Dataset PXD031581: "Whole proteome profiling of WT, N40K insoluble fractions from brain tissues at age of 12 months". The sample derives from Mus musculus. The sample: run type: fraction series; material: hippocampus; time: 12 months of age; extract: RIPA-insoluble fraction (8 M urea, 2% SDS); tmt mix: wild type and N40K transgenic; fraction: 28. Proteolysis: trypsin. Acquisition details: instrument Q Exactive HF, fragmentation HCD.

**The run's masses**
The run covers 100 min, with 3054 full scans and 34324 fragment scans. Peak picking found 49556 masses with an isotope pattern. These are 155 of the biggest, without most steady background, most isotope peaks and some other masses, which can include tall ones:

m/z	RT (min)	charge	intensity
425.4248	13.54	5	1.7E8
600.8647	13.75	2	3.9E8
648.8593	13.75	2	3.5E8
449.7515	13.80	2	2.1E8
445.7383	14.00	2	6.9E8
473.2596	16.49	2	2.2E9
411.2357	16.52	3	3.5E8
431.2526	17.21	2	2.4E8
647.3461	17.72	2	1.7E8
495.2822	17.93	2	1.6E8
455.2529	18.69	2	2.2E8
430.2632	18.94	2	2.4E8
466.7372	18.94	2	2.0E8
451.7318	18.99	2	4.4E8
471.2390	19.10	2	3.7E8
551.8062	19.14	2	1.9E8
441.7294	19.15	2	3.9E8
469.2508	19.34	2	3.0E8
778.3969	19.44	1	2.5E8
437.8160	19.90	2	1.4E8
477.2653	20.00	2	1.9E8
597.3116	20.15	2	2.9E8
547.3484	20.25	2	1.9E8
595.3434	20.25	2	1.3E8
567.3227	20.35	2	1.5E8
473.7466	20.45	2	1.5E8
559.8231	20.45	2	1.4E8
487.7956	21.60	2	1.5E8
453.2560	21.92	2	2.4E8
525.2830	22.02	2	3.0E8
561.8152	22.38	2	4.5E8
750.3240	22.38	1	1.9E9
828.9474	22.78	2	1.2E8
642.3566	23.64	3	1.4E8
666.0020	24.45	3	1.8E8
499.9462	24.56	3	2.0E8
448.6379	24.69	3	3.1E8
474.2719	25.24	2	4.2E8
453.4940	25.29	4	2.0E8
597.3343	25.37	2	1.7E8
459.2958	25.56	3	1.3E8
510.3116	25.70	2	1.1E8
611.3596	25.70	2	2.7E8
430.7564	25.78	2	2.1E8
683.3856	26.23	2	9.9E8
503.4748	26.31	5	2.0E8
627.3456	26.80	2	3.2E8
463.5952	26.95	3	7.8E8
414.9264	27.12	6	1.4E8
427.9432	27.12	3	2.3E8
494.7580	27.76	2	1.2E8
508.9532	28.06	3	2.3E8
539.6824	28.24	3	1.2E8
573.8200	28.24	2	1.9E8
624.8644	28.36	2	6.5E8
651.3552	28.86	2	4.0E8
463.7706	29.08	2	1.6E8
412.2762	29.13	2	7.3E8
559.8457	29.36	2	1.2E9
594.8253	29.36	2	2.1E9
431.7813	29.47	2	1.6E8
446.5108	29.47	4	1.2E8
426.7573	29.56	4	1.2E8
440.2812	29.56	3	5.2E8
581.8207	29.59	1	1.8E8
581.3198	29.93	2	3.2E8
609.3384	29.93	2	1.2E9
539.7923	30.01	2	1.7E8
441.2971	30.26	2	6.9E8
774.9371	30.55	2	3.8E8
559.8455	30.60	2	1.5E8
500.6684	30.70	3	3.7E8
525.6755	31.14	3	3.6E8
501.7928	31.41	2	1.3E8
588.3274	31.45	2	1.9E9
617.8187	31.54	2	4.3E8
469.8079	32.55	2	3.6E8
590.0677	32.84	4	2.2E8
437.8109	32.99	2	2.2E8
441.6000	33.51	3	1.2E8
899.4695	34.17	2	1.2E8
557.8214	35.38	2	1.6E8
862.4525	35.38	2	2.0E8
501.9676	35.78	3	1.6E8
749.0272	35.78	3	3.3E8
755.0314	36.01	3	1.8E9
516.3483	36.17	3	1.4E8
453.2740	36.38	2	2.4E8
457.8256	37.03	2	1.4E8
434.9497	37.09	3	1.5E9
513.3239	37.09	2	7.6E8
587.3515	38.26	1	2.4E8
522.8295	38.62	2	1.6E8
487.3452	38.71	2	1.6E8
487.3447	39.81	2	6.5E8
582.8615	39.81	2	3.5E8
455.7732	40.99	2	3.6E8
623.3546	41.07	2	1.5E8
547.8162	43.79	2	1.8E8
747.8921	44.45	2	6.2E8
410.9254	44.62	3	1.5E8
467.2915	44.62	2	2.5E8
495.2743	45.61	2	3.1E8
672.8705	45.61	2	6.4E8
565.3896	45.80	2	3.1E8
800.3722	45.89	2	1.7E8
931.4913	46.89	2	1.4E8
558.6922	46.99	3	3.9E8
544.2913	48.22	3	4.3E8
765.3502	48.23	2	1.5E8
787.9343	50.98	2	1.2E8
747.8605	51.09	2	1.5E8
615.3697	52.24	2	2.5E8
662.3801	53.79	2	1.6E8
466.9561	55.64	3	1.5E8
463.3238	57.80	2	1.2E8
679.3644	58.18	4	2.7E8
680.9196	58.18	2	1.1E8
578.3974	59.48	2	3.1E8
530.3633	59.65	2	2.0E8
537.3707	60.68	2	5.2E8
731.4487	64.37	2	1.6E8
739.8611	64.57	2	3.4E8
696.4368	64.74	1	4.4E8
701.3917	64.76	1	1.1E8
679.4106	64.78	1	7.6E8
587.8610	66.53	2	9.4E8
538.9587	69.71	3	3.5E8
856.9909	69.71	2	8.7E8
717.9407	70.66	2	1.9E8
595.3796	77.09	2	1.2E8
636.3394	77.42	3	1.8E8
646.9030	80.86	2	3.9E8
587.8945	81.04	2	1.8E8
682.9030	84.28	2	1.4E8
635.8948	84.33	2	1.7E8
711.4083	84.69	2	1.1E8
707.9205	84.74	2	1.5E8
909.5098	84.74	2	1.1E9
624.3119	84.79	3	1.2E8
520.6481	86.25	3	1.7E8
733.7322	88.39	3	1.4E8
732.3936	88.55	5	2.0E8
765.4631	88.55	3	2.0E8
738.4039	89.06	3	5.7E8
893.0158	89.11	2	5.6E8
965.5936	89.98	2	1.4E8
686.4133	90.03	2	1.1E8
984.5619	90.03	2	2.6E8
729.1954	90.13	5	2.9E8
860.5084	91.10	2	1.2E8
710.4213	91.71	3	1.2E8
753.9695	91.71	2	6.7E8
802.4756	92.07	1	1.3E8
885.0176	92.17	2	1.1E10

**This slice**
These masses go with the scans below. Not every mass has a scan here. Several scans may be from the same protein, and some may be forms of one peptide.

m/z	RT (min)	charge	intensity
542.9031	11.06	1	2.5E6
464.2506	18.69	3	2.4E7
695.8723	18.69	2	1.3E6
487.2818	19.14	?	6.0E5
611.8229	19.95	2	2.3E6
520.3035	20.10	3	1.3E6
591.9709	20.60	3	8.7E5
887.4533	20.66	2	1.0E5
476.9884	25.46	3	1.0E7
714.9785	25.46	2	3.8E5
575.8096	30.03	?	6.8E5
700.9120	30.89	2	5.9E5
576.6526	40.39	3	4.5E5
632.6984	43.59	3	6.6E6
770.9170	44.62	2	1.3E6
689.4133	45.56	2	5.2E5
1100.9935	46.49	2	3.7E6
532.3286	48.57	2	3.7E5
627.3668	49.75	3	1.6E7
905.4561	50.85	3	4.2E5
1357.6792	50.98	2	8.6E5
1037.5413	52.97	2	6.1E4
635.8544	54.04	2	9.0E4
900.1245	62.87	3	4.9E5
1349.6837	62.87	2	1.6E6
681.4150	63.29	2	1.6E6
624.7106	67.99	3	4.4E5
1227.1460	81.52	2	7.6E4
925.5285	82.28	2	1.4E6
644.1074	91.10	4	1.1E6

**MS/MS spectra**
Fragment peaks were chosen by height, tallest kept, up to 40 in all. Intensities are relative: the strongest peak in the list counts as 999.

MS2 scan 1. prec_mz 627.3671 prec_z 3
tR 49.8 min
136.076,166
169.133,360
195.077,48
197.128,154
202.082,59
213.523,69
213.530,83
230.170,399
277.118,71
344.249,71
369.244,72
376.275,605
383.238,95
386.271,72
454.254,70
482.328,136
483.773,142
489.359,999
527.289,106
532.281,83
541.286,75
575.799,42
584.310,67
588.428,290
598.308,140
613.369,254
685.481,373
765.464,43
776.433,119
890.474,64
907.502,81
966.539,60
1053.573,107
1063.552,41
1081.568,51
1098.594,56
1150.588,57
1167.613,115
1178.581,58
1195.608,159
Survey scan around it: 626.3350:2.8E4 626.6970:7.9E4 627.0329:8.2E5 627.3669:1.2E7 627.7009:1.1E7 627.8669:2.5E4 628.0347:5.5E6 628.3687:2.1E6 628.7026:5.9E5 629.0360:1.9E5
Peak assignments: immonium Y = 136.076, internal-PV-CO = 169.133, internal-PV = 197.128, internal-NS = 202.082, tag ion = 230.170, y1 = 376.275, b1 = 386.271, b5++ = 454.254, b2-NH3 = 482.328, y2 = 489.359, b7-H2O++ = 532.281, b7++ = 541.286, y3 = 588.428, b8++ = 598.308, b3-NH3 = 613.369, y4 = 685.481, b4-NH3 = 776.433, b5-NH3 = 890.474, b5 = 907.502, a7 = 1053.573, b7-H2O = 1063.552, b7 = 1081.568, a8 = 1167.613, b8-NH3 = 1178.581, b8 = 1195.608
Likeliest peptide: (+229.16)-RLMYNSSNPVLK(+229.16) [99%]
Source protein: Unconventional myosin-Id (Myo1d, Q5SYD0)

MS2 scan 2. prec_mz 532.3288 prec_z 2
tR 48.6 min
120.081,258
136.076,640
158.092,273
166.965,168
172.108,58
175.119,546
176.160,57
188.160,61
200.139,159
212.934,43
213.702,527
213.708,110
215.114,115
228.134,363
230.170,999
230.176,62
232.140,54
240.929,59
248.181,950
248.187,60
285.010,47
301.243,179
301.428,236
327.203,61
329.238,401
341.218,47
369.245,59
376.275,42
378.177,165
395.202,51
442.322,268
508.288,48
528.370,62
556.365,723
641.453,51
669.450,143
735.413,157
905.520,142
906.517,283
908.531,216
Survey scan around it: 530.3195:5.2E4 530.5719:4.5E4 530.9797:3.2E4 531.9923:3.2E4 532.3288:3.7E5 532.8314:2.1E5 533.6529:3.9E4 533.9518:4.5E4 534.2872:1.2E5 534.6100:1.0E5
Peak assignments: immonium Y = 136.076, y1-NH3 = 158.092, y1 = 175.119, internal-LN-CO = 200.139, y2-NH3 = 215.114, internal-LN = 228.134, tag ion = 230.170, y2 = 232.140, a1 = 301.243, b1 = 329.238, internal-LNI = 341.218, y3-NH3 = 378.177, y3 = 395.202, b2 = 442.322, y4 = 508.288, a3 = 528.370, b3 = 556.365, a4 = 641.453, b4 = 669.450, y6 = 735.413
Likeliest peptide: (+229.16)-VLNIYGR [99%]
Source protein: Unconventional myosin-Id (Myo1d, Q5SYD0)

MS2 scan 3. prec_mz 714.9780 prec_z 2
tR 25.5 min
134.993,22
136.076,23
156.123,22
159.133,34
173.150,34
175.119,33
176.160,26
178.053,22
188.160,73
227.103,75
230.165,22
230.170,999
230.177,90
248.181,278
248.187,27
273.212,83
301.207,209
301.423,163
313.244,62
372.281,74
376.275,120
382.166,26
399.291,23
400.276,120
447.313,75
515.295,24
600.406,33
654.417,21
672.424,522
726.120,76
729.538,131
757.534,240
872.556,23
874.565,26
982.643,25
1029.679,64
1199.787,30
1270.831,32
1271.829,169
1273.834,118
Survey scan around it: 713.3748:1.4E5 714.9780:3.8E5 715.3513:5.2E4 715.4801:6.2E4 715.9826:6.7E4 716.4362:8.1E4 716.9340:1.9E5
Peak assignments: tag ion = 230.170, a1 = 273.212, b1 = 301.207, a2 = 372.281, y1 = 376.275, b2 = 400.276, y2 = 447.313, y4-H2O = 654.417, y4 = 672.424, a3 = 729.538, b3 = 757.534, b5 = 982.643, y5 = 1029.679
Likeliest peptide: (+229.16)-AVK(+229.16)PQAK(+229.16) [95%]
Source protein: EG331392 protein (Gm5124, B2RQA0)

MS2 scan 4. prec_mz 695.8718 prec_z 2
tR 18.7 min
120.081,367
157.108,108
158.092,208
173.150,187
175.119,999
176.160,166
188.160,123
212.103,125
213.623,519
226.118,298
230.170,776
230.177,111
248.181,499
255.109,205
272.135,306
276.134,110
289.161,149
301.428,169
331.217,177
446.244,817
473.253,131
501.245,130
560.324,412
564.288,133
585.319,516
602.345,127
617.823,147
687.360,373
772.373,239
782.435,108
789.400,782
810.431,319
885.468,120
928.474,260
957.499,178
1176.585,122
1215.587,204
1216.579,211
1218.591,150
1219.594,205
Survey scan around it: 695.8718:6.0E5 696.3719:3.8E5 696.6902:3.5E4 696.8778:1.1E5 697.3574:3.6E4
Peak assignments: immonium F = 120.081, y1-H2O = 157.108, y1-NH3 = 158.092, y1 = 175.119, internal-PQ = 226.118, tag ion = 230.170, y2-NH3 = 272.135, internal-QF = 276.134, y2 = 289.161, b1 = 331.217, b2 = 446.244, y7++ = 473.253, internal-PQFQ = 501.245, y4 = 564.288, b3-NH3 = 585.319, b3 = 602.345, p-NH3++ = 687.360, y6-NH3 = 772.373, y6 = 789.400, b5-NH3 = 810.431, y7-NH3 = 928.474, b6-NH3 = 957.499
Likeliest peptide: (+229.16)-TDRPQFQNR [99%]
Source protein: Heterogeneous nuclear ribonucleoprotein U-like protein 1 (Hnrnpul1, Q8VDM6)

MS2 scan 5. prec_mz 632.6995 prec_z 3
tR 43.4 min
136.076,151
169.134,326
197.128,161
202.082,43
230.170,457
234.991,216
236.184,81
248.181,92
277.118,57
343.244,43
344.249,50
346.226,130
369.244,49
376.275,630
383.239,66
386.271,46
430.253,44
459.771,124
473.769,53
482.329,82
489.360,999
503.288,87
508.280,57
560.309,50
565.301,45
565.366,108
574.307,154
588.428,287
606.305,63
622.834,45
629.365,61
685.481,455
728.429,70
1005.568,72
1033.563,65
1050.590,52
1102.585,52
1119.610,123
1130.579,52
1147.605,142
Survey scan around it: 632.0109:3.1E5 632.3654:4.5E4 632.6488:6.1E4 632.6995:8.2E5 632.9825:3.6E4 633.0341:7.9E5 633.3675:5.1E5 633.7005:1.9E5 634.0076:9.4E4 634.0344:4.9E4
Compared with scan 1, this peptide measures about 16.00 Da heavier. Shared peaks include scan 1's b1, y1, y2, y3 and y4. Moved by the same mass, divided by the ion's charge: that scan's b8++ to 606.305.
Peak assignments: immonium Y = 136.076, internal-PV-CO = 169.134, internal-PV = 197.128, internal-NS = 202.082, tag ion = 230.170, y4++ = 343.244, y1 = 376.275, b1 = 386.271, b2-NH3 = 482.329, y2 = 489.360, y3 = 588.428, b8++ = 606.305, b3-NH3 = 629.365, y4 = 685.481, b7-CH4SO = 1033.563, b8-CH4SO = 1147.605
Likeliest peptide: (+229.16)-RLM(+15.99)YNSSNPVLK(+229.16) [90%]
Source protein: Unconventional myosin-Id (Myo1d, Q5SYD0)

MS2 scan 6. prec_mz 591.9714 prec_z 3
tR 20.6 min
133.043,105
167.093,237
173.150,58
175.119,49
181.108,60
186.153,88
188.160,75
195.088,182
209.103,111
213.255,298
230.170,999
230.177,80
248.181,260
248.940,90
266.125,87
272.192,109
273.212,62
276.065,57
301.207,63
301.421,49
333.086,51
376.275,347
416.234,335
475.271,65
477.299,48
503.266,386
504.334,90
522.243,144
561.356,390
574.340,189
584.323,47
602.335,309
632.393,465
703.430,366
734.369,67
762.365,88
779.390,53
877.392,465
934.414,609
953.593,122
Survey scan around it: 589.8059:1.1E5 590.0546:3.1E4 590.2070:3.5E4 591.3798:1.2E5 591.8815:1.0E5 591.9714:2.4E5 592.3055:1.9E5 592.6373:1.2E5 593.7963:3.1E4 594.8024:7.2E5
Peak assignments: immonium C(cam) = 133.043, internal-GH-CO = 167.093, internal-HA-CO = 181.108, internal-GH = 195.088, internal-HA = 209.103, tag ion = 230.170, internal-GHA = 266.125, a1 = 273.212, internal-C(+57.02)D = 276.065, b1 = 301.207, internal-C(+57.02)DG = 333.086, y1 = 376.275, b2 = 416.234, a3 = 475.271, b3 = 503.266, y2 = 504.334, y3 = 561.356, a4 = 574.340, b4-H2O = 584.323, b4 = 602.335, y4 = 632.393, y5 = 703.430, a5 = 734.369, b5 = 762.365, b6 = 877.392, b7 = 934.414
Likeliest peptide: (+229.16)-ADSVC(+57.02)DGHAAGQK(+229.16) [99%]
Source protein: Breast carcinoma-amplified sequence 1 homolog (Bcas1, Q80YN3)

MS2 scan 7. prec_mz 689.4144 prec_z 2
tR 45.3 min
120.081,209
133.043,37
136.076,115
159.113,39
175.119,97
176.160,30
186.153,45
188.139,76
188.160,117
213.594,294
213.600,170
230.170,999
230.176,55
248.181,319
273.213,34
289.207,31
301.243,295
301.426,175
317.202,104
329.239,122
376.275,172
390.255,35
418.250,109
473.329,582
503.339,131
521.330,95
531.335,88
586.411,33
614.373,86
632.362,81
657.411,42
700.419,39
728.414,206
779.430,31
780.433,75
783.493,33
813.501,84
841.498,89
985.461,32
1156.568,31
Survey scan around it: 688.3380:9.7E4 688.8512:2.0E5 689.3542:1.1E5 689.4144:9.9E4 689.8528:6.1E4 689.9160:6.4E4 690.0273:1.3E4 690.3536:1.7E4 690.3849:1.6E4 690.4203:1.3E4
Peak assignments: tag ion = 230.170, a1 = 289.207, b1 = 317.202, y1 = 376.275, a2 = 390.255, b2 = 418.250, y2 = 473.329, a3 = 503.339, b3 = 531.335, y3 = 586.411, b4-CH4SO = 614.373, p-CH4SO++ = 657.411, b5-CH4SO = 728.414, y5-CH4SO = 783.493, b6-CH4SO = 841.498
Likeliest peptide: (+229.16)-STLM(+15.99)NLPK(+229.16) [99%]
Source protein: Stonin-2 (Ston2, Q8BZ60)

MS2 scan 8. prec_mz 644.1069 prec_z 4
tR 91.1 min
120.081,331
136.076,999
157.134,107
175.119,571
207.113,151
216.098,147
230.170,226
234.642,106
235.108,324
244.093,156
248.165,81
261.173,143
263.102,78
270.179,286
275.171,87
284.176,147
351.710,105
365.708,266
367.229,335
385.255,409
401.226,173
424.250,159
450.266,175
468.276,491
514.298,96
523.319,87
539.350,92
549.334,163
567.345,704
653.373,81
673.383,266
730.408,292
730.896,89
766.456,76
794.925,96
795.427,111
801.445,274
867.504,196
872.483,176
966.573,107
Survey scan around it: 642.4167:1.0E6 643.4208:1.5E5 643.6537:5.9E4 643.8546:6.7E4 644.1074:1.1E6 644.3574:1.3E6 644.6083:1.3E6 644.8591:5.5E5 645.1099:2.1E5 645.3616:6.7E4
Peak assignments: immonium F = 120.081, immonium Y = 136.076, y1 = 175.119, internal-YA-CO = 207.113, internal-SQ = 216.098, tag ion = 230.170, b2++ = 234.642, internal-YA = 235.108, internal-QD = 244.093, internal-DF = 263.102, b3-H2O++ = 275.171, b3++ = 284.176, b4++ = 365.708, b1 = 367.229, y3 = 385.255, b5++ = 401.226, b2-H2O = 450.266, b2 = 468.276, y4 = 514.298, a3 = 539.350, b3-H2O = 549.334, b3 = 567.345, y5-NH3 = 653.373, y11++ = 673.383, b4 = 730.408, y12++ = 730.896, y6-NH3 = 766.456, y13++ = 794.925, y13++ isotope = 795.427, b5 = 801.445, y7-NH3 = 867.504, b6 = 872.483, y8-NH3 = 966.573
Likeliest peptide: (+229.16)-HTVYAALQDFSQVTLREPLR [99%]
Source protein: Cytoplasmic FMR1-interacting protein 1 (Cyfip1, Q7TMB8)

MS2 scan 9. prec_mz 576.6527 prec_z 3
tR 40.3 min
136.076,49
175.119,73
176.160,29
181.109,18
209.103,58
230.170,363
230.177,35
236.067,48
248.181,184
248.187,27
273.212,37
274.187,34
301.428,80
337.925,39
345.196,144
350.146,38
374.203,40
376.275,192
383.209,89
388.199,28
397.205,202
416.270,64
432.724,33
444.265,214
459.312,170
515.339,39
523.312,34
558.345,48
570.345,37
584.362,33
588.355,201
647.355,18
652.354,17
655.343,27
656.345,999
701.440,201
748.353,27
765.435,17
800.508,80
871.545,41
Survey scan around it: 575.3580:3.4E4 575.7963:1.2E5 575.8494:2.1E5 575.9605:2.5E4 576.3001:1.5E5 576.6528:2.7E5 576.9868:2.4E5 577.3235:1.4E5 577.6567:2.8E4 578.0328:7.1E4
Peak assignments: internal-HA-CO = 181.109, internal-HA = 209.103, tag ion = 230.170, b1 = 345.196, internal-PDH = 350.146, y1 = 376.275, b5-H2O++ = 388.199, b5++ = 397.205, a2 = 416.270, b6++ = 432.724, b2 = 444.265, y2-CH4SO = 459.312, y2 = 523.312, y3-CH4SO = 588.355, y3 = 652.354, b4 = 656.345, y4-CH4SO = 701.440, y4 = 765.435, y5-CH4SO = 800.508, y6-CH4SO = 871.545
Likeliest peptide: (+229.16)-DVPDHAVLEM(+15.99)K(+229.16) [99%]
Source protein: Heterogeneous nuclear ribonucleoprotein U-like protein 1 (Hnrnpul1, Q8VDM6)

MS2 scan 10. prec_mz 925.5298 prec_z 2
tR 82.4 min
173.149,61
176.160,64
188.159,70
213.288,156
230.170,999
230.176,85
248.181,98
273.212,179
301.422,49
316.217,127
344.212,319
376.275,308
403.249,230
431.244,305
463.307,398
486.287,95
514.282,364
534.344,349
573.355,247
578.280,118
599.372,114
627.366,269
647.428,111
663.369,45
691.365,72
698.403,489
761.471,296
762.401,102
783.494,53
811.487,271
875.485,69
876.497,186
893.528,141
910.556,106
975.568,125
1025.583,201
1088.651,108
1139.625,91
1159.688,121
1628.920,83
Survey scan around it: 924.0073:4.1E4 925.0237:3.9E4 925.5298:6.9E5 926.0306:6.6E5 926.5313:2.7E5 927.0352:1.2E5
Peak assignments: tag ion = 230.170, a1 = 316.217, b1 = 344.212, y1 = 376.275, a2 = 403.249, b2 = 431.244, y2 = 463.307, b3-CH4SO = 514.282, y3 = 534.344, b3 = 578.280, b4-CH4SO = 627.366, y4 = 647.428, a4 = 663.369, b4 = 691.365, b5-CH4SO = 698.403, y5 = 761.471, b5 = 762.401, b6-CH4SO = 811.487, b6 = 875.485, y6 = 876.497, p-CH4SO++ = 893.528, b7-CH4SO = 910.556, y7 = 975.568, b8-CH4SO = 1025.583, y8 = 1088.651, b9-CH4SO = 1139.625, y9 = 1159.688
Likeliest peptide: (+229.16)-NSM(+15.99)IALVDNLASK(+229.16) [99%]
Source protein: Unconventional myosin-Id (Myo1d, Q5SYD0)

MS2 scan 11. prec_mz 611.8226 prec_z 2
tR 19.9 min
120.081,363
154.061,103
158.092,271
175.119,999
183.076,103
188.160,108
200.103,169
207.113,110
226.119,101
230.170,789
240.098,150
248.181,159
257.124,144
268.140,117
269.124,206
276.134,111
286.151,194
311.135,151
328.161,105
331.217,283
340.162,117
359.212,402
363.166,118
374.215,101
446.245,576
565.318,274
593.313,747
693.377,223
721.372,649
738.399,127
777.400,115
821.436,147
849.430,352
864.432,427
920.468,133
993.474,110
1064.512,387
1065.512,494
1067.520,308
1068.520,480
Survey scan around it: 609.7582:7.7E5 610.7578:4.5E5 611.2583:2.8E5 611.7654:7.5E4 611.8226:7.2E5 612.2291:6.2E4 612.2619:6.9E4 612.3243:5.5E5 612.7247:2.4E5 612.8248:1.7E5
Peak assignments: immonium F = 120.081, y1-NH3 = 158.092, y1 = 175.119, internal-QA = 200.103, tag ion = 230.170, internal-QQ = 257.124, internal-FQ = 276.134, y2-NH3 = 286.151, internal-QQA = 328.161, a1 = 331.217, b1 = 359.212, internal-SFQ = 363.166, y3 = 374.215, b2 = 446.245, a3 = 565.318, b3 = 593.313, a4 = 693.377, b4 = 721.372, y6 = 777.400, a5 = 821.436, b5 = 849.430, y7 = 864.432, b6 = 920.468
Likeliest peptide: (+229.16)-ESFQQAQR [99%]
Source protein: Partitioning defective 3 homolog (Pard3, Q99NH2)

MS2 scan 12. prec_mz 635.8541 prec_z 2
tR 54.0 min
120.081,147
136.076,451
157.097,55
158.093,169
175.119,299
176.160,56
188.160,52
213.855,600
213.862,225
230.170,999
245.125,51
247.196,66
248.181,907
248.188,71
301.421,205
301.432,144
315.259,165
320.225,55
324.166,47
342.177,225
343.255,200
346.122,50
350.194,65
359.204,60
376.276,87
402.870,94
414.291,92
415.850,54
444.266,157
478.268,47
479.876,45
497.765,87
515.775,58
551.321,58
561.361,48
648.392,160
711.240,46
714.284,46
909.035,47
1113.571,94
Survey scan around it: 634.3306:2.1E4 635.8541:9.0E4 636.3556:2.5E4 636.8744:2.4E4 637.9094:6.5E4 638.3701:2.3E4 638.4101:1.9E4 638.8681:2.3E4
Peak assignments: immonium F = 120.081, immonium Y = 136.076, y1-NH3 = 158.093, y1 = 175.119, tag ion = 230.170, y2-NH3 = 245.125, a1 = 315.259, y3-NH3 = 342.177, b1 = 343.255, y3 = 359.204, b2 = 414.291, b3 = 561.361, b4 = 648.392
Likeliest peptide: (+229.16)-LAFSYTPSR [80%]
Source protein: Small conductance calcium-activated potassium channel protein 3 (Kcnn3, P58391), if the peptide is right

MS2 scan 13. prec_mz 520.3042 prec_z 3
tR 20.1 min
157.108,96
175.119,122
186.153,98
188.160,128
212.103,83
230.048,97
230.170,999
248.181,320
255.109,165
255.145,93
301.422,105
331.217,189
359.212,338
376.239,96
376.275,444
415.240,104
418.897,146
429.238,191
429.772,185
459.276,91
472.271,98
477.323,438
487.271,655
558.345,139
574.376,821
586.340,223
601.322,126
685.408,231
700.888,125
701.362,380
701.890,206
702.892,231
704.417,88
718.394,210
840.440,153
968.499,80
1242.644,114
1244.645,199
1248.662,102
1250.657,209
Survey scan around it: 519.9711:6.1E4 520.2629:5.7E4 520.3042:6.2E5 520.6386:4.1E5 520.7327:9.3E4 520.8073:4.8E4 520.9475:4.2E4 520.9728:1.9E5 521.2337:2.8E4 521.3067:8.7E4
Peak assignments: tag ion = 230.170, a1 = 331.217, b1 = 359.212, y1 = 376.275, b5++ = 429.238, y5++ = 429.772, a2 = 459.276, y2 = 477.323, b2 = 487.271, a3 = 558.345, y3 = 574.376, b3 = 586.340, y4-NH3 = 685.408, b4 = 701.362, b5-NH3 = 840.440, b6-NH3 = 968.499
Likeliest peptide: (+229.16)-EQVDRQPTK(+229.16) [99%]
Source protein: RIKEN cDNA 2410002F23 gene (2410002F23Rik, Q3TE80)

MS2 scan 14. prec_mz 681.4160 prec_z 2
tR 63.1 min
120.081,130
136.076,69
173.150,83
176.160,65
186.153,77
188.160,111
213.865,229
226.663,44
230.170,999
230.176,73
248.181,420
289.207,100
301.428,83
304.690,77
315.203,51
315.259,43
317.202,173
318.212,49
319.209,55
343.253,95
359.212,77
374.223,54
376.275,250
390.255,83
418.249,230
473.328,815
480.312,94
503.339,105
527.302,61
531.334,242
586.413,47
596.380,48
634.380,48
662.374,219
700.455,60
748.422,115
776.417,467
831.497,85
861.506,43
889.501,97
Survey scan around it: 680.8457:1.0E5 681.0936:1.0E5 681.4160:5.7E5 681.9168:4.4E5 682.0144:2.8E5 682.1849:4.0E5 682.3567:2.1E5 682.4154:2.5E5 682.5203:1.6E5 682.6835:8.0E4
Compared with scan 7, the neutral mass is about 16.00 Da lighter. The peaks in common include that scan's b1, b2, b3, y1, y2 and y3.
Peak assignments: tag ion = 230.170, a1 = 289.207, b1 = 317.202, y1 = 376.275, a2 = 390.255, b2 = 418.249, y2 = 473.328, a3 = 503.339, b3 = 531.334, y3 = 586.413, a4 = 634.380, b4 = 662.374, y4 = 700.455, a5 = 748.422, b5 = 776.417, y5 = 831.497, a6 = 861.506, b6 = 889.501
Likeliest peptide: (+229.16)-STLMNLPK(+229.16) [99%]
Source protein: Stonin-2 (Ston2, Q8BZ60)

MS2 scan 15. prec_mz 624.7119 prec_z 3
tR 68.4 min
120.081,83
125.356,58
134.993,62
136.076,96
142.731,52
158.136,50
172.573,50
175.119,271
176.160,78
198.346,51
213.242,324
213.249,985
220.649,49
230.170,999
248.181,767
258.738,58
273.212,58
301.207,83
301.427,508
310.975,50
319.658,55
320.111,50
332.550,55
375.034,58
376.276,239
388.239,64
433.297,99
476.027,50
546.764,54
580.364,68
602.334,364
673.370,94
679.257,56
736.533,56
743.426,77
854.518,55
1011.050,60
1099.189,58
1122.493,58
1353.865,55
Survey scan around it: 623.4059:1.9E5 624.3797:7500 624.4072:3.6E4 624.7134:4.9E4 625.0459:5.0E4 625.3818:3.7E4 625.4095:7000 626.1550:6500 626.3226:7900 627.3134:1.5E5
Peak assignments: immonium F = 120.081, immonium Y = 136.076, tag ion = 230.170, a1 = 273.212, b1 = 301.207, y1 = 376.276, b2 = 388.239, y2 = 433.297, y3 = 580.364, b4 = 602.334, b5 = 673.370, y4 = 743.426
Likeliest peptide: (+229.16)-ASVDAVK(+229.16)YFGK(+229.16) [99%]
Source protein: Collagen alpha-1(VI) chain (Col6a1, Q04857)

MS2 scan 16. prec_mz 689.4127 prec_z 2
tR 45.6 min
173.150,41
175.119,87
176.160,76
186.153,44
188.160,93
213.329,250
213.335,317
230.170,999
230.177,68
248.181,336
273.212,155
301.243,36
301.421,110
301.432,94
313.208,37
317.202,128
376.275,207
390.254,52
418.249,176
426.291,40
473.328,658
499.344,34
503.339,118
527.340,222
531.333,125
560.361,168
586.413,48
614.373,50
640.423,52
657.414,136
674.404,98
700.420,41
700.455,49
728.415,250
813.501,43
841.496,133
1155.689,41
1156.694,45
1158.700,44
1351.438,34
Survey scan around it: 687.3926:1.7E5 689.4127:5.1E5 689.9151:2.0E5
Same precursor as scan 7 and at about the same time. Shared peaks include scan 7's b1, b2, b3, y1, y2 and y3.
Peak assignments: tag ion = 230.170, b1 = 317.202, y1 = 376.275, a2 = 390.254, b2 = 418.249, y2 = 473.328, a3 = 503.339, b3 = 531.333, y3 = 586.413, b4-CH4SO = 614.373, p-CH4SO++ = 657.414, y4 = 700.455, b5-CH4SO = 728.415, b6-CH4SO = 841.496
Likeliest peptide: (+229.16)-STLM(+15.99)NLPK(+229.16) [99%]
Source protein: Stonin-2 (Ston2, Q8BZ60)

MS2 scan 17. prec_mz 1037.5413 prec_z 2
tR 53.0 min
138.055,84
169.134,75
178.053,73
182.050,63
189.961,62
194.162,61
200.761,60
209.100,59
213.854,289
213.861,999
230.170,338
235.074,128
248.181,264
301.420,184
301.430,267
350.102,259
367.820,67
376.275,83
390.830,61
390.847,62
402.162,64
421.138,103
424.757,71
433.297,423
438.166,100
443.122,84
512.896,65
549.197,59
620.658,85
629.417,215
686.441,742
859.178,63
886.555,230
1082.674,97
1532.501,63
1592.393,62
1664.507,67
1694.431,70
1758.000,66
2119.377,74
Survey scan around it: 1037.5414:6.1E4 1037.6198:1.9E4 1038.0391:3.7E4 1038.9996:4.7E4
Peak assignments: tag ion = 230.170, b2 = 235.074, b3 = 350.102, y1 = 376.275, internal-SDAQ = 402.162, b4 = 421.138, y2 = 433.297, b5 = 549.197, y4 = 629.417, y5 = 686.441, y7 = 886.555, y9 = 1082.674
Likeliest peptide: M(+15.99)SDAQVQTDPVSIGPVGK(+229.16) [99%]
Source protein: Breast carcinoma-amplified sequence 1 homolog (Bcas1, Q80YN3)

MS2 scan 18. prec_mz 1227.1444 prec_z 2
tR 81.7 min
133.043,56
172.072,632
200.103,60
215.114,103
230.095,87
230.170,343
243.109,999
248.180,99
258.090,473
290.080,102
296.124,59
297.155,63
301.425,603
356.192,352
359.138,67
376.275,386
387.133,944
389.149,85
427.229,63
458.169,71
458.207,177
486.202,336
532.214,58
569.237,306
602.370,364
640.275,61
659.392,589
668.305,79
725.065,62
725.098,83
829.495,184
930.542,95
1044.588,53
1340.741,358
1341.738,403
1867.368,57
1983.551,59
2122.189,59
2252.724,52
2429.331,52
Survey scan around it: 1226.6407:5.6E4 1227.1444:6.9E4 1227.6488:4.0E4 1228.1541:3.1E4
Peak assignments: none made
Likeliest peptide: not identified

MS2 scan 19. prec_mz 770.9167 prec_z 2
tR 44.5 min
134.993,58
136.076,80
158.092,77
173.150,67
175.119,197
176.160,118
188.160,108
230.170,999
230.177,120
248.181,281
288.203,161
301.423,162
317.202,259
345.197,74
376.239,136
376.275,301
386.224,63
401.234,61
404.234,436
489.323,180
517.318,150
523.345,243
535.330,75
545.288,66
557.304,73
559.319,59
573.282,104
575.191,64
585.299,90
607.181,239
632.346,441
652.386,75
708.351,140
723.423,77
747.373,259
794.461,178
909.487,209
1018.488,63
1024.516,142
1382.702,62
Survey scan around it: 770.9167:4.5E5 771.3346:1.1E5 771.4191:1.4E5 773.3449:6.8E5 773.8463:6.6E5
Peak assignments: tag ion = 230.170, b1 = 317.202, a2 = 376.239, y1 = 376.275, b2-H2O = 386.224, b2 = 404.234, a3 = 489.323, b3 = 517.318, y2 = 523.345, b4 = 632.346, y3 = 652.386, y4 = 723.423, b5 = 747.373, y5 = 794.461, y6 = 909.487, b8 = 1018.488, y7 = 1024.516
Likeliest peptide: (+229.16)-SSIN(+0.98)DAAEFK(+229.16) [99%]
Source protein: Unconventional myosin-Id (Myo1d, Q5SYD0)

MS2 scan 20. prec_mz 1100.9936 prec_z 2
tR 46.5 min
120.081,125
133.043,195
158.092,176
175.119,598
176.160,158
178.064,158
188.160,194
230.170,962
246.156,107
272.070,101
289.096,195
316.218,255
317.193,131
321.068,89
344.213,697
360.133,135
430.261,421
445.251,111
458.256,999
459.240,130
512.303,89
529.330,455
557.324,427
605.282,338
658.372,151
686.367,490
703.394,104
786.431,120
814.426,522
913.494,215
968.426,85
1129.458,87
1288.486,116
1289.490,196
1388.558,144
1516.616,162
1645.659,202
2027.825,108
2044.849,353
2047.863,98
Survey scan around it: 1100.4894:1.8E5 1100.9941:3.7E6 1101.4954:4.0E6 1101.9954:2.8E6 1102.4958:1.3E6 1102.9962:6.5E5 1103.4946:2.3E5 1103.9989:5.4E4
Peak assignments: immonium F = 120.081, immonium C(cam) = 133.043, y1-NH3 = 158.092, y1 = 175.119, tag ion = 230.170, y2 = 246.156, internal-C(+57.02)Q = 289.096, a1 = 316.218, y3 = 317.193, internal-C(+57.02)C(+57.02) = 321.068, b1 = 344.213, internal-C(+57.02)QA = 360.133, a2 = 430.261, y4 = 445.251, b2 = 458.256, a3 = 529.330, b3 = 557.324, y5 = 605.282, a4 = 658.372, b4 = 686.367, a5 = 786.431, b5 = 814.426, b6 = 913.494, y8 = 968.426, y10 = 1288.486
Likeliest peptide: (+229.16)-NNVEQVC(+57.02)C(+57.02)SFEC(+57.02)QAAR [99%]
Source protein: Collagen alpha-1(VI) chain (Col6a1, Q04857)

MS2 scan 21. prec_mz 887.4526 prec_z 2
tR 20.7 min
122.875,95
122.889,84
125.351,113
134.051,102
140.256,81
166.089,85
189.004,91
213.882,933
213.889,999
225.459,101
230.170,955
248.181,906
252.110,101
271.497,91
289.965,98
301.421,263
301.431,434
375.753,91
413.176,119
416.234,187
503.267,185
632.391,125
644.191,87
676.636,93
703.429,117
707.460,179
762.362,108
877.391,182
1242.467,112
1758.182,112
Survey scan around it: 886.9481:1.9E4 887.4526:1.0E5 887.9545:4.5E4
Same neutral mass as scan 6, at another charge and at about the same time. Recurring here: scan 6's b2, b3, b5, b6, y4 and y5.
Peak assignments: tag ion = 230.170, b2 = 416.234, b3 = 503.267, y4 = 632.391, y5 = 703.429, b5 = 762.362, b6 = 877.391
Likeliest peptide: (+229.16)-ADSVC(+57.02)DGHAAGQK(+229.16) [90%]
Source protein: Breast carcinoma-amplified sequence 1 homolog (Bcas1, Q80YN3)

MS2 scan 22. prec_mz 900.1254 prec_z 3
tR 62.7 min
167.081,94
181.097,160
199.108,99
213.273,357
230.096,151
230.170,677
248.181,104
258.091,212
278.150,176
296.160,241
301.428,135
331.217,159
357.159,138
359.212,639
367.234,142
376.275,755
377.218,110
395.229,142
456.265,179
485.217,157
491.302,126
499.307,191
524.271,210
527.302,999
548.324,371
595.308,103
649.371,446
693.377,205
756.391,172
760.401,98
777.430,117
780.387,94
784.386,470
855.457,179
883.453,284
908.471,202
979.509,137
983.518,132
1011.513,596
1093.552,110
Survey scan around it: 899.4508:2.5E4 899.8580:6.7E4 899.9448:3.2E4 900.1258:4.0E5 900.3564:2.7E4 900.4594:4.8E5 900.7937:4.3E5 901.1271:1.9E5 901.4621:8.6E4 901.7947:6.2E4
Peak assignments: internal-PT-H2O = 181.097, internal-PT = 199.108, internal-PC(+57.02)-CO = 230.096, tag ion = 230.170, internal-PC(+57.02) = 258.091, internal-PPT-H2O = 278.150, internal-PPT = 296.160, a1 = 331.217, internal-PC(+57.02)V = 357.159, b1 = 359.212, y1 = 376.275, internal-PPTV = 395.229, b2 = 456.265, internal-PC(+57.02)VQ = 485.217, y2 = 491.302, a3 = 499.307, internal-PPTVE = 524.271, b3 = 527.302, y3 = 548.324, internal-PPTVEA = 595.308, y4 = 649.371, a5 = 756.391, y5-NH3 = 760.401, y5 = 777.430, b5 = 784.386, a6 = 855.457, b6 = 883.453, y6 = 908.471, y7 = 979.509, a7 = 983.518, b7 = 1011.513, y8 = 1093.552
Likeliest peptide: (+229.16)-EPAPC(+57.02)VQPPTVEANAMQTGDK(+229.16) [99%]
Source protein: Breast carcinoma-amplified sequence 1 homolog (Bcas1, Q80YN3)

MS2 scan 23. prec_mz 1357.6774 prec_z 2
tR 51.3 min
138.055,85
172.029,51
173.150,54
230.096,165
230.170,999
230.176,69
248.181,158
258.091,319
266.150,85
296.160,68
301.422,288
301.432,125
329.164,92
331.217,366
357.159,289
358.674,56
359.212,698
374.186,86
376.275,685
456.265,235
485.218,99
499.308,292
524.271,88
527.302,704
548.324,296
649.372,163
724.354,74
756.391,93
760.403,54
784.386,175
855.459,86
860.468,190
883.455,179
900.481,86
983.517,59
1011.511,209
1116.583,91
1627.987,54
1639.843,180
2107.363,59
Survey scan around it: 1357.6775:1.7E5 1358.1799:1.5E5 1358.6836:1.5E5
Relative to scan 22, this peptide measures about 15.99 Da heavier. The peaks in common include that scan's b2, b3, b5, b6, b7, y1, y3 and y4.
Peak assignments: internal-PC(+57.02)-CO = 230.096, tag ion = 230.170, internal-PC(+57.02) = 258.091, internal-PAP = 266.150, internal-PPT = 296.160, a1 = 331.217, internal-PC(+57.02)V = 357.159, b1 = 359.212, y1 = 376.275, b2 = 456.265, internal-PC(+57.02)VQ = 485.218, a3 = 499.308, internal-PPTVE = 524.271, b3 = 527.302, y3 = 548.324, y4 = 649.372, a5 = 756.391, y5-NH3 = 760.403, b5 = 784.386, a6 = 855.459, y6-CH4SO = 860.468, b6 = 883.455, a7 = 983.517, b7 = 1011.511, y9-CH4SO = 1116.583, y14-CH4SO = 1639.843
Likeliest peptide: (+229.16)-EPAPC(+57.02)VQPPTVEANAM(+15.99)QTGDK(+229.16) [90%]
Source protein: Breast carcinoma-amplified sequence 1 homolog (Bcas1, Q80YN3)

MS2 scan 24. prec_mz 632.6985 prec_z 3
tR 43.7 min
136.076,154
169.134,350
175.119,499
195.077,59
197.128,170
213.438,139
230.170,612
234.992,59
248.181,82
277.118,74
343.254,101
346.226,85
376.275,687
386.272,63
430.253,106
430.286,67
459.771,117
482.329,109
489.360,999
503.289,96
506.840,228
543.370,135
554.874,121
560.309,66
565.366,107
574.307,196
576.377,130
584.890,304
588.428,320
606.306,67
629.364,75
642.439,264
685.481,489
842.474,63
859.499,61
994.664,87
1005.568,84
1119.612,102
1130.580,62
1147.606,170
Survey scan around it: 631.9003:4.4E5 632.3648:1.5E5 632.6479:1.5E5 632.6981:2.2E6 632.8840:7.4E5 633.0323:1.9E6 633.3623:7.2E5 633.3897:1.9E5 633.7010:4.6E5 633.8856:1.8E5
The same precursor as scan 5 and at about the same time. The peaks in common include that scan's b1, b8++, y1, y2, y3 and y4.
Peak assignments: immonium Y = 136.076, tag ion = 230.170, y1 = 376.275, b1 = 386.272, b2-NH3 = 482.329, y2 = 489.360, y3 = 588.428, b8++ = 606.306, b3-NH3 = 629.364, y4 = 685.481, b5-CH4SO = 859.499, b8-CH4SO = 1147.606
Likeliest peptide: (+229.16)-RLM(+15.99)YNSSNPVLK(+229.16) [90%]
Source protein: Unconventional myosin-Id (Myo1d, Q5SYD0)

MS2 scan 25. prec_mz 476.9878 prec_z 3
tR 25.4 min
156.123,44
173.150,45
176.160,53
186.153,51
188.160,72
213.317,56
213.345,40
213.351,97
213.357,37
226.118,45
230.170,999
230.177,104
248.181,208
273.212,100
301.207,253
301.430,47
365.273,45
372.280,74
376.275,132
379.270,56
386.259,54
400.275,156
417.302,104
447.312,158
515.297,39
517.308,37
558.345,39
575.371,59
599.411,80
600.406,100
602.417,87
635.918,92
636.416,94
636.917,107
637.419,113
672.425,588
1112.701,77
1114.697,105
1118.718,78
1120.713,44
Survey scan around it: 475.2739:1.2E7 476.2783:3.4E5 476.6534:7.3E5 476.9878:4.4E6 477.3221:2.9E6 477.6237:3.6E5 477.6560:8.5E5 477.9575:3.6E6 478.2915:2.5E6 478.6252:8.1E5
Same neutral mass as scan 3, at another charge and at about the same time. Shared peaks include that scan's b1, b2, y1, y2 and y4.
Peak assignments: tag ion = 230.170, a1 = 273.212, b1 = 301.207, a2 = 372.280, y1 = 376.275, b3++ = 379.270, b2 = 400.275, y2 = 447.312, y3-NH3 = 558.345, y3 = 575.371, y4 = 672.425
Likeliest peptide: (+229.16)-AVK(+229.16)PQAK(+229.16) [99%]
Source protein: EG331392 protein (Gm5124, B2RQA0)

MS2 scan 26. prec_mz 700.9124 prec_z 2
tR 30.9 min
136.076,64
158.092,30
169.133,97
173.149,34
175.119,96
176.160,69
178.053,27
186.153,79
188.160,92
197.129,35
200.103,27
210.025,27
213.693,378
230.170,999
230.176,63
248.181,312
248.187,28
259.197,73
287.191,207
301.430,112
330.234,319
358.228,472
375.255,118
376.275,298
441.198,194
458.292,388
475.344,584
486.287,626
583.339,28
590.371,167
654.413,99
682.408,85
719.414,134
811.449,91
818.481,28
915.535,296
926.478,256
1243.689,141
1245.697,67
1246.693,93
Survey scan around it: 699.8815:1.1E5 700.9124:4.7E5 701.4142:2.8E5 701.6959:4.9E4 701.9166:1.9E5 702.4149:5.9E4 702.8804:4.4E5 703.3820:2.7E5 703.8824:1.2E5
Peak assignments: internal-PV-CO = 169.133, internal-PV = 197.129, internal-AQ = 200.103, tag ion = 230.170, a1 = 259.197, b1 = 287.191, a2 = 330.234, b2 = 358.228, y1 = 376.275, internal-PVED = 441.198, a3 = 458.292, y2 = 475.344, b3 = 486.287, b4 = 583.339, y3 = 590.371, a5 = 654.413, b5 = 682.408, y4 = 719.414, b6 = 811.449, y5 = 818.481, y6 = 915.535, b7 = 926.478
Likeliest peptide: (+229.16)-GAQPVEDVK(+229.16) [99%]
Source protein: Rab9 effector protein with kelch motifs (Rabepk, Q8VCH5)

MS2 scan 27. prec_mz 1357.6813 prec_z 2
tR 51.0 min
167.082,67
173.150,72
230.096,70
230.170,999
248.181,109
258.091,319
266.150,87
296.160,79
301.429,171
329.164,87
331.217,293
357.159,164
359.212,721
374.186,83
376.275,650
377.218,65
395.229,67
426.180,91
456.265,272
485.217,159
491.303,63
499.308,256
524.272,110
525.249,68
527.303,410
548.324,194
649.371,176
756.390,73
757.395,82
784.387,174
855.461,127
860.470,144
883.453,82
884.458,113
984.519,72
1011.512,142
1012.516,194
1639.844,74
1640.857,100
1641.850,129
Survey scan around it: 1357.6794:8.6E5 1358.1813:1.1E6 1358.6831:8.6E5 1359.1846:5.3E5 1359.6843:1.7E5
The same precursor as scan 23 and at about the same time. The peaks in common include that scan's b2, b3, b5, b6, b7, y1, y3 and y4.
Peak assignments: internal-PC(+57.02)-CO = 230.096, tag ion = 230.170, internal-PC(+57.02) = 258.091, internal-PAP = 266.150, internal-PPT = 296.160, a1 = 331.217, internal-PC(+57.02)V = 357.159, b1 = 359.212, y1 = 376.275, internal-PPTV = 395.229, internal-PAPC(+57.02) = 426.180, b2 = 456.265, internal-PC(+57.02)VQ = 485.217, y2 = 491.303, a3 = 499.308, internal-PPTVE = 524.272, internal-PAPC(+57.02)V = 525.249, b3 = 527.303, y3 = 548.324, y4 = 649.371, a5 = 756.390, b5 = 784.387, a6 = 855.461, y6-CH4SO = 860.470, b6 = 883.453, b7 = 1011.512, y14-CH4SO = 1639.844, y14-CH4SO isotope = 1640.857, y14-CH4SO 2nd isotope = 1641.850
Likeliest peptide: (+229.16)-EPAPC(+57.02)VQPPTVEANAM(+15.99)QTGDK(+229.16) [99%]
Source protein: Breast carcinoma-amplified sequence 1 homolog (Bcas1, Q80YN3)

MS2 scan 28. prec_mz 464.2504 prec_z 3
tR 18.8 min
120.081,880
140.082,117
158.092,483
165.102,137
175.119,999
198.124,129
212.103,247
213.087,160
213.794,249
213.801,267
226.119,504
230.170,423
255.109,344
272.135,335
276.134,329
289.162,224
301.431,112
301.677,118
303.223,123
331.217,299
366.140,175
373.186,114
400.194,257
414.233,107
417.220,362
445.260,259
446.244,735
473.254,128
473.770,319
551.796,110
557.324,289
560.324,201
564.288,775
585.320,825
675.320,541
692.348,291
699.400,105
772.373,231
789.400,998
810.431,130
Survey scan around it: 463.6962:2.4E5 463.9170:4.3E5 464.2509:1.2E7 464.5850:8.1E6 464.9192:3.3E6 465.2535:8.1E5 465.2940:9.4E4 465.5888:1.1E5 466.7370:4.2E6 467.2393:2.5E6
Same neutral mass as scan 4, at another charge and at about the same time. The peaks in common include that scan's b1, b2, y1, y2, y4, y6 and y7++.
Peak assignments: immonium F = 120.081, y1-NH3 = 158.092, y1 = 175.119, internal-PQ-CO = 198.124, internal-PQ = 226.119, tag ion = 230.170, y2-NH3 = 272.135, internal-QF = 276.134, y2 = 289.162, b3++ = 301.677, a1 = 303.223, b1 = 331.217, internal-PQF = 373.186, y3-NH3 = 400.194, b5++ = 414.233, y3 = 417.220, b2 = 446.244, y7++ = 473.254, b7++ = 551.796, y4 = 564.288, b3-NH3 = 585.320, y5-NH3 = 675.320, y5 = 692.348, b4 = 699.400, y6-NH3 = 772.373, y6 = 789.400, b5-NH3 = 810.431
Likeliest peptide: (+229.16)-TDRPQFQNR [99%]
Source protein: Heterogeneous nuclear ribonucleoprotein U-like protein 1 (Hnrnpul1, Q8VDM6)

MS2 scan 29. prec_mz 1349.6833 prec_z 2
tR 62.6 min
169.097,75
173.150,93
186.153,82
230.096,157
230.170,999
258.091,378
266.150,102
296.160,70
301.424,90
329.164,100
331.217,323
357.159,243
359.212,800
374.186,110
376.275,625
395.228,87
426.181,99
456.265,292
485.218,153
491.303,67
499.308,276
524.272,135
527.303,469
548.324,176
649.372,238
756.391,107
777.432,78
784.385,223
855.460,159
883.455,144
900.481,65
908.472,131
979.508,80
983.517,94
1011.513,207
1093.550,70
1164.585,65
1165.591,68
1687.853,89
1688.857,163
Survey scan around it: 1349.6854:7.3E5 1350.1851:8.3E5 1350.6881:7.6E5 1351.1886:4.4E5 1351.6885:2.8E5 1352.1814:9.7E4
The same neutral mass as scan 22, at another charge and at about the same time. Shared peaks include that scan's y1, y2, y3, y4, y5, y6, y7 and y8.
Peak assignments: internal-PA = 169.097, internal-PC(+57.02)-CO = 230.096, tag ion = 230.170, internal-PC(+57.02) = 258.091, internal-PAP = 266.150, internal-PPT = 296.160, a1 = 331.217, internal-PC(+57.02)V = 357.159, b1 = 359.212, y1 = 376.275, internal-PPTV = 395.228, internal-PAPC(+57.02) = 426.181, b2 = 456.265, internal-PC(+57.02)VQ = 485.218, y2 = 491.303, a3 = 499.308, internal-PPTVE = 524.272, b3 = 527.303, y3 = 548.324, y4 = 649.372, a5 = 756.391, y5 = 777.432, b5 = 784.385, a6 = 855.460, b6 = 883.455, y6 = 908.472, y7 = 979.508, a7 = 983.517, b7 = 1011.513, y8 = 1093.550, y9 = 1164.585, y9 isotope = 1165.591, y14 = 1687.853, y14 isotope = 1688.857
Likeliest peptide: (+229.16)-EPAPC(+57.02)VQPPTVEANAMQTGDK(+229.16) [99%]
Source protein: Breast carcinoma-amplified sequence 1 homolog (Bcas1, Q80YN3)

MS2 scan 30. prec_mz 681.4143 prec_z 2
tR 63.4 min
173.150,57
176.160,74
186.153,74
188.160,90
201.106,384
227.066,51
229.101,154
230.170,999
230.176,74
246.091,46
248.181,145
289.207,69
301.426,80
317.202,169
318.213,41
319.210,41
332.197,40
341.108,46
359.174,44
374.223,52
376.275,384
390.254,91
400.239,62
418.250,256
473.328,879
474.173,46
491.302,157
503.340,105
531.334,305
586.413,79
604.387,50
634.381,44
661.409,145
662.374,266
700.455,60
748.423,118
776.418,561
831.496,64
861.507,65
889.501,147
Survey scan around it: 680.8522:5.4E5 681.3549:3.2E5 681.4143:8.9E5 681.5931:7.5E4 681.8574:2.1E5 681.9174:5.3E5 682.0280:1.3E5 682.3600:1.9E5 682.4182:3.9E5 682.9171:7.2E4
The same precursor as scan 14 and at about the same time. Recurring here: scan 14's b4, b5, b6, y1, y2, y3, y4 and y5.
Peak assignments: tag ion = 230.170, internal-MN = 246.091, a1 = 289.207, b1 = 317.202, internal-LMN = 359.174, y1 = 376.275, a2 = 390.254, b2-H2O = 400.239, b2 = 418.250, y2 = 473.328, a3 = 503.340, b3 = 531.334, y3 = 586.413, a4 = 634.381, b4 = 662.374, y4 = 700.455, a5 = 748.423, b5 = 776.418, y5 = 831.496, a6 = 861.507, b6 = 889.501
Likeliest peptide: (+229.16)-STLMNLPK(+229.16) [99%]
Source protein: Stonin-2 (Ston2, Q8BZ60)

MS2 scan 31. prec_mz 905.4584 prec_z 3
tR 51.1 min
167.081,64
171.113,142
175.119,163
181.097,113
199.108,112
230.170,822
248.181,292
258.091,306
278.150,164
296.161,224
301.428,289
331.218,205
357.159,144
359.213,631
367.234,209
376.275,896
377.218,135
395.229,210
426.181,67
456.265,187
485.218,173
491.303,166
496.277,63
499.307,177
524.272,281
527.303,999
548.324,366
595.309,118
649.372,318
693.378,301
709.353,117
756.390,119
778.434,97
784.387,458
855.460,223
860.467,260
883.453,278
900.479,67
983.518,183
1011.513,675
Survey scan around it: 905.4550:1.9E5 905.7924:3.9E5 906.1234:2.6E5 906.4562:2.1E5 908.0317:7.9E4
Same neutral mass as scan 27, at another charge and at about the same time. The peaks in common include scan 27's b3, b5, b6, b7, y1, y2, y3 and y4.
Peak assignments: internal-PT-CO = 171.113, internal-PT-H2O = 181.097, internal-PT = 199.108, tag ion = 230.170, internal-PC(+57.02) = 258.091, internal-PPT-H2O = 278.150, internal-PPT = 296.161, a1 = 331.218, internal-PC(+57.02)V = 357.159, b1 = 359.213, y1 = 376.275, internal-PPTV = 395.229, internal-PAPC(+57.02) = 426.181, b2 = 456.265, internal-PC(+57.02)VQ = 485.218, y2 = 491.303, a3 = 499.307, internal-PPTVE = 524.272, b3 = 527.303, y3 = 548.324, internal-PPTVEA = 595.309, y4 = 649.372, a5 = 756.390, b5 = 784.387, a6 = 855.460, y6-CH4SO = 860.467, b6 = 883.453, a7 = 983.518, b7 = 1011.513
Likeliest peptide: (+229.16)-EPAPC(+57.02)VQPPTVEANAM(+15.99)QTGDK(+229.16) [99%]
Source protein: Breast carcinoma-amplified sequence 1 homolog (Bcas1, Q80YN3)

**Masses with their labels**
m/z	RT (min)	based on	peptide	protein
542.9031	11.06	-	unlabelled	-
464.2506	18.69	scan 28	(+229.16)-TDRPQFQNR	Hnrnpul1
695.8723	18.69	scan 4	(+229.16)-TDRPQFQNR	Hnrnpul1
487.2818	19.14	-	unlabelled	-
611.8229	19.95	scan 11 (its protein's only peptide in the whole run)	(+229.16)-ESFQQAQR	Pard3 (rests on one peptide)
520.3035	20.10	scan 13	(+229.16)-EQVDRQPTK(+229.16)	RIKEN cDNA 2410002F23 gene (Q3TE80)
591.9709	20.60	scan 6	(+229.16)-ADSVC(+57.02)DGHAAGQK(+229.16)	Bcas1
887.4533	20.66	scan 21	(+229.16)-ADSVC(+57.02)DGHAAGQK(+229.16)	Bcas1
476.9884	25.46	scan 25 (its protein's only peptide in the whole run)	(+229.16)-AVK(+229.16)PQAK(+229.16)	EG331392 protein (B2RQA0) (rests on one peptide)
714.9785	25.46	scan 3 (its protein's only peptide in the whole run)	(+229.16)-AVK(+229.16)PQAK(+229.16)	EG331392 protein (B2RQA0) (rests on one peptide)
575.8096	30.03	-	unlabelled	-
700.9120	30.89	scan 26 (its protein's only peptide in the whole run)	(+229.16)-GAQPVEDVK(+229.16)	Rabepk (rests on one peptide)
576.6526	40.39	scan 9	(+229.16)-DVPDHAVLEM(+15.99)K(+229.16)	Hnrnpul1
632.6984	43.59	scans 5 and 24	(+229.16)-RLM(+15.99)YNSSNPVLK(+229.16)	Myo1d
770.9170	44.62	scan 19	(+229.16)-SSIN(+0.98)DAAEFK(+229.16)	Myo1d
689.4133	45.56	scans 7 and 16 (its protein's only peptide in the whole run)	(+229.16)-STLM(+15.99)NLPK(+229.16)	Ston2 (rests on one peptide)
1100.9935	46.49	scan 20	(+229.16)-NNVEQVC(+57.02)C(+57.02)SFEC(+57.02)QAAR	Col6a1
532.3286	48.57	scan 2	(+229.16)-VLNIYGR	Myo1d
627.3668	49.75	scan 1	(+229.16)-RLMYNSSNPVLK(+229.16)	Myo1d
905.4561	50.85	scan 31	(+229.16)-EPAPC(+57.02)VQPPTVEANAM(+15.99)QTGDK(+229.16)	Bcas1
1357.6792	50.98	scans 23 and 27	(+229.16)-EPAPC(+57.02)VQPPTVEANAM(+15.99)QTGDK(+229.16)	Bcas1
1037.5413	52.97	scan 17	M(+15.99)SDAQVQTDPVSIGPVGK(+229.16)	Bcas1
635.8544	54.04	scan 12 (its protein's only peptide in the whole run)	(+229.16)-LAFSYTPSR (uncertain)	Kcnn3, if the peptide is right (rests on one peptide)
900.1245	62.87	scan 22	(+229.16)-EPAPC(+57.02)VQPPTVEANAMQTGDK(+229.16)	Bcas1
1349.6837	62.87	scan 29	(+229.16)-EPAPC(+57.02)VQPPTVEANAMQTGDK(+229.16)	Bcas1
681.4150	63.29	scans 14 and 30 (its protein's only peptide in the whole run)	(+229.16)-STLMNLPK(+229.16)	Ston2 (rests on one peptide)
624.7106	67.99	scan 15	(+229.16)-ASVDAVK(+229.16)YFGK(+229.16)	Col6a1
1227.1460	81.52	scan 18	unlabelled	-
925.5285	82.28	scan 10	(+229.16)-NSM(+15.99)IALVDNLASK(+229.16)	Myo1d
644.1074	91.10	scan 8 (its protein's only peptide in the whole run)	(+229.16)-HTVYAALQDFSQVTLREPLR	Cyfip1 (rests on one peptide)

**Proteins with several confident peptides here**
- Scans 1, 2, 5, 10, 19 and 24: 4 peptides of Unconventional myosin-Id (Myo1d, Q5SYD0). These scans cover residues 54-60, 239-248, 533-544 and 570-582 of its 1006 residues.
- Scans 4, 9 and 28: 2 peptides of Heterogeneous nuclear ribonucleoprotein U-like protein 1 (Hnrnpul1, Q8VDM6). These scans cover residues 164-172 and 553-563 of its 859 residues.
- Scans 6, 17, 21, 22, 23, 27, 29 and 31: 3 peptides of Breast carcinoma-amplified sequence 1 homolog (Bcas1, Q80YN3). These scans cover residues 314-326, 570-590 and 614-631 of its 633 residues.
- Scans 15 and 20: 2 peptides of Collagen alpha-1(VI) chain (Col6a1, Q04857). These scans cover residues 114-124 and 240-255 of its 1025 residues.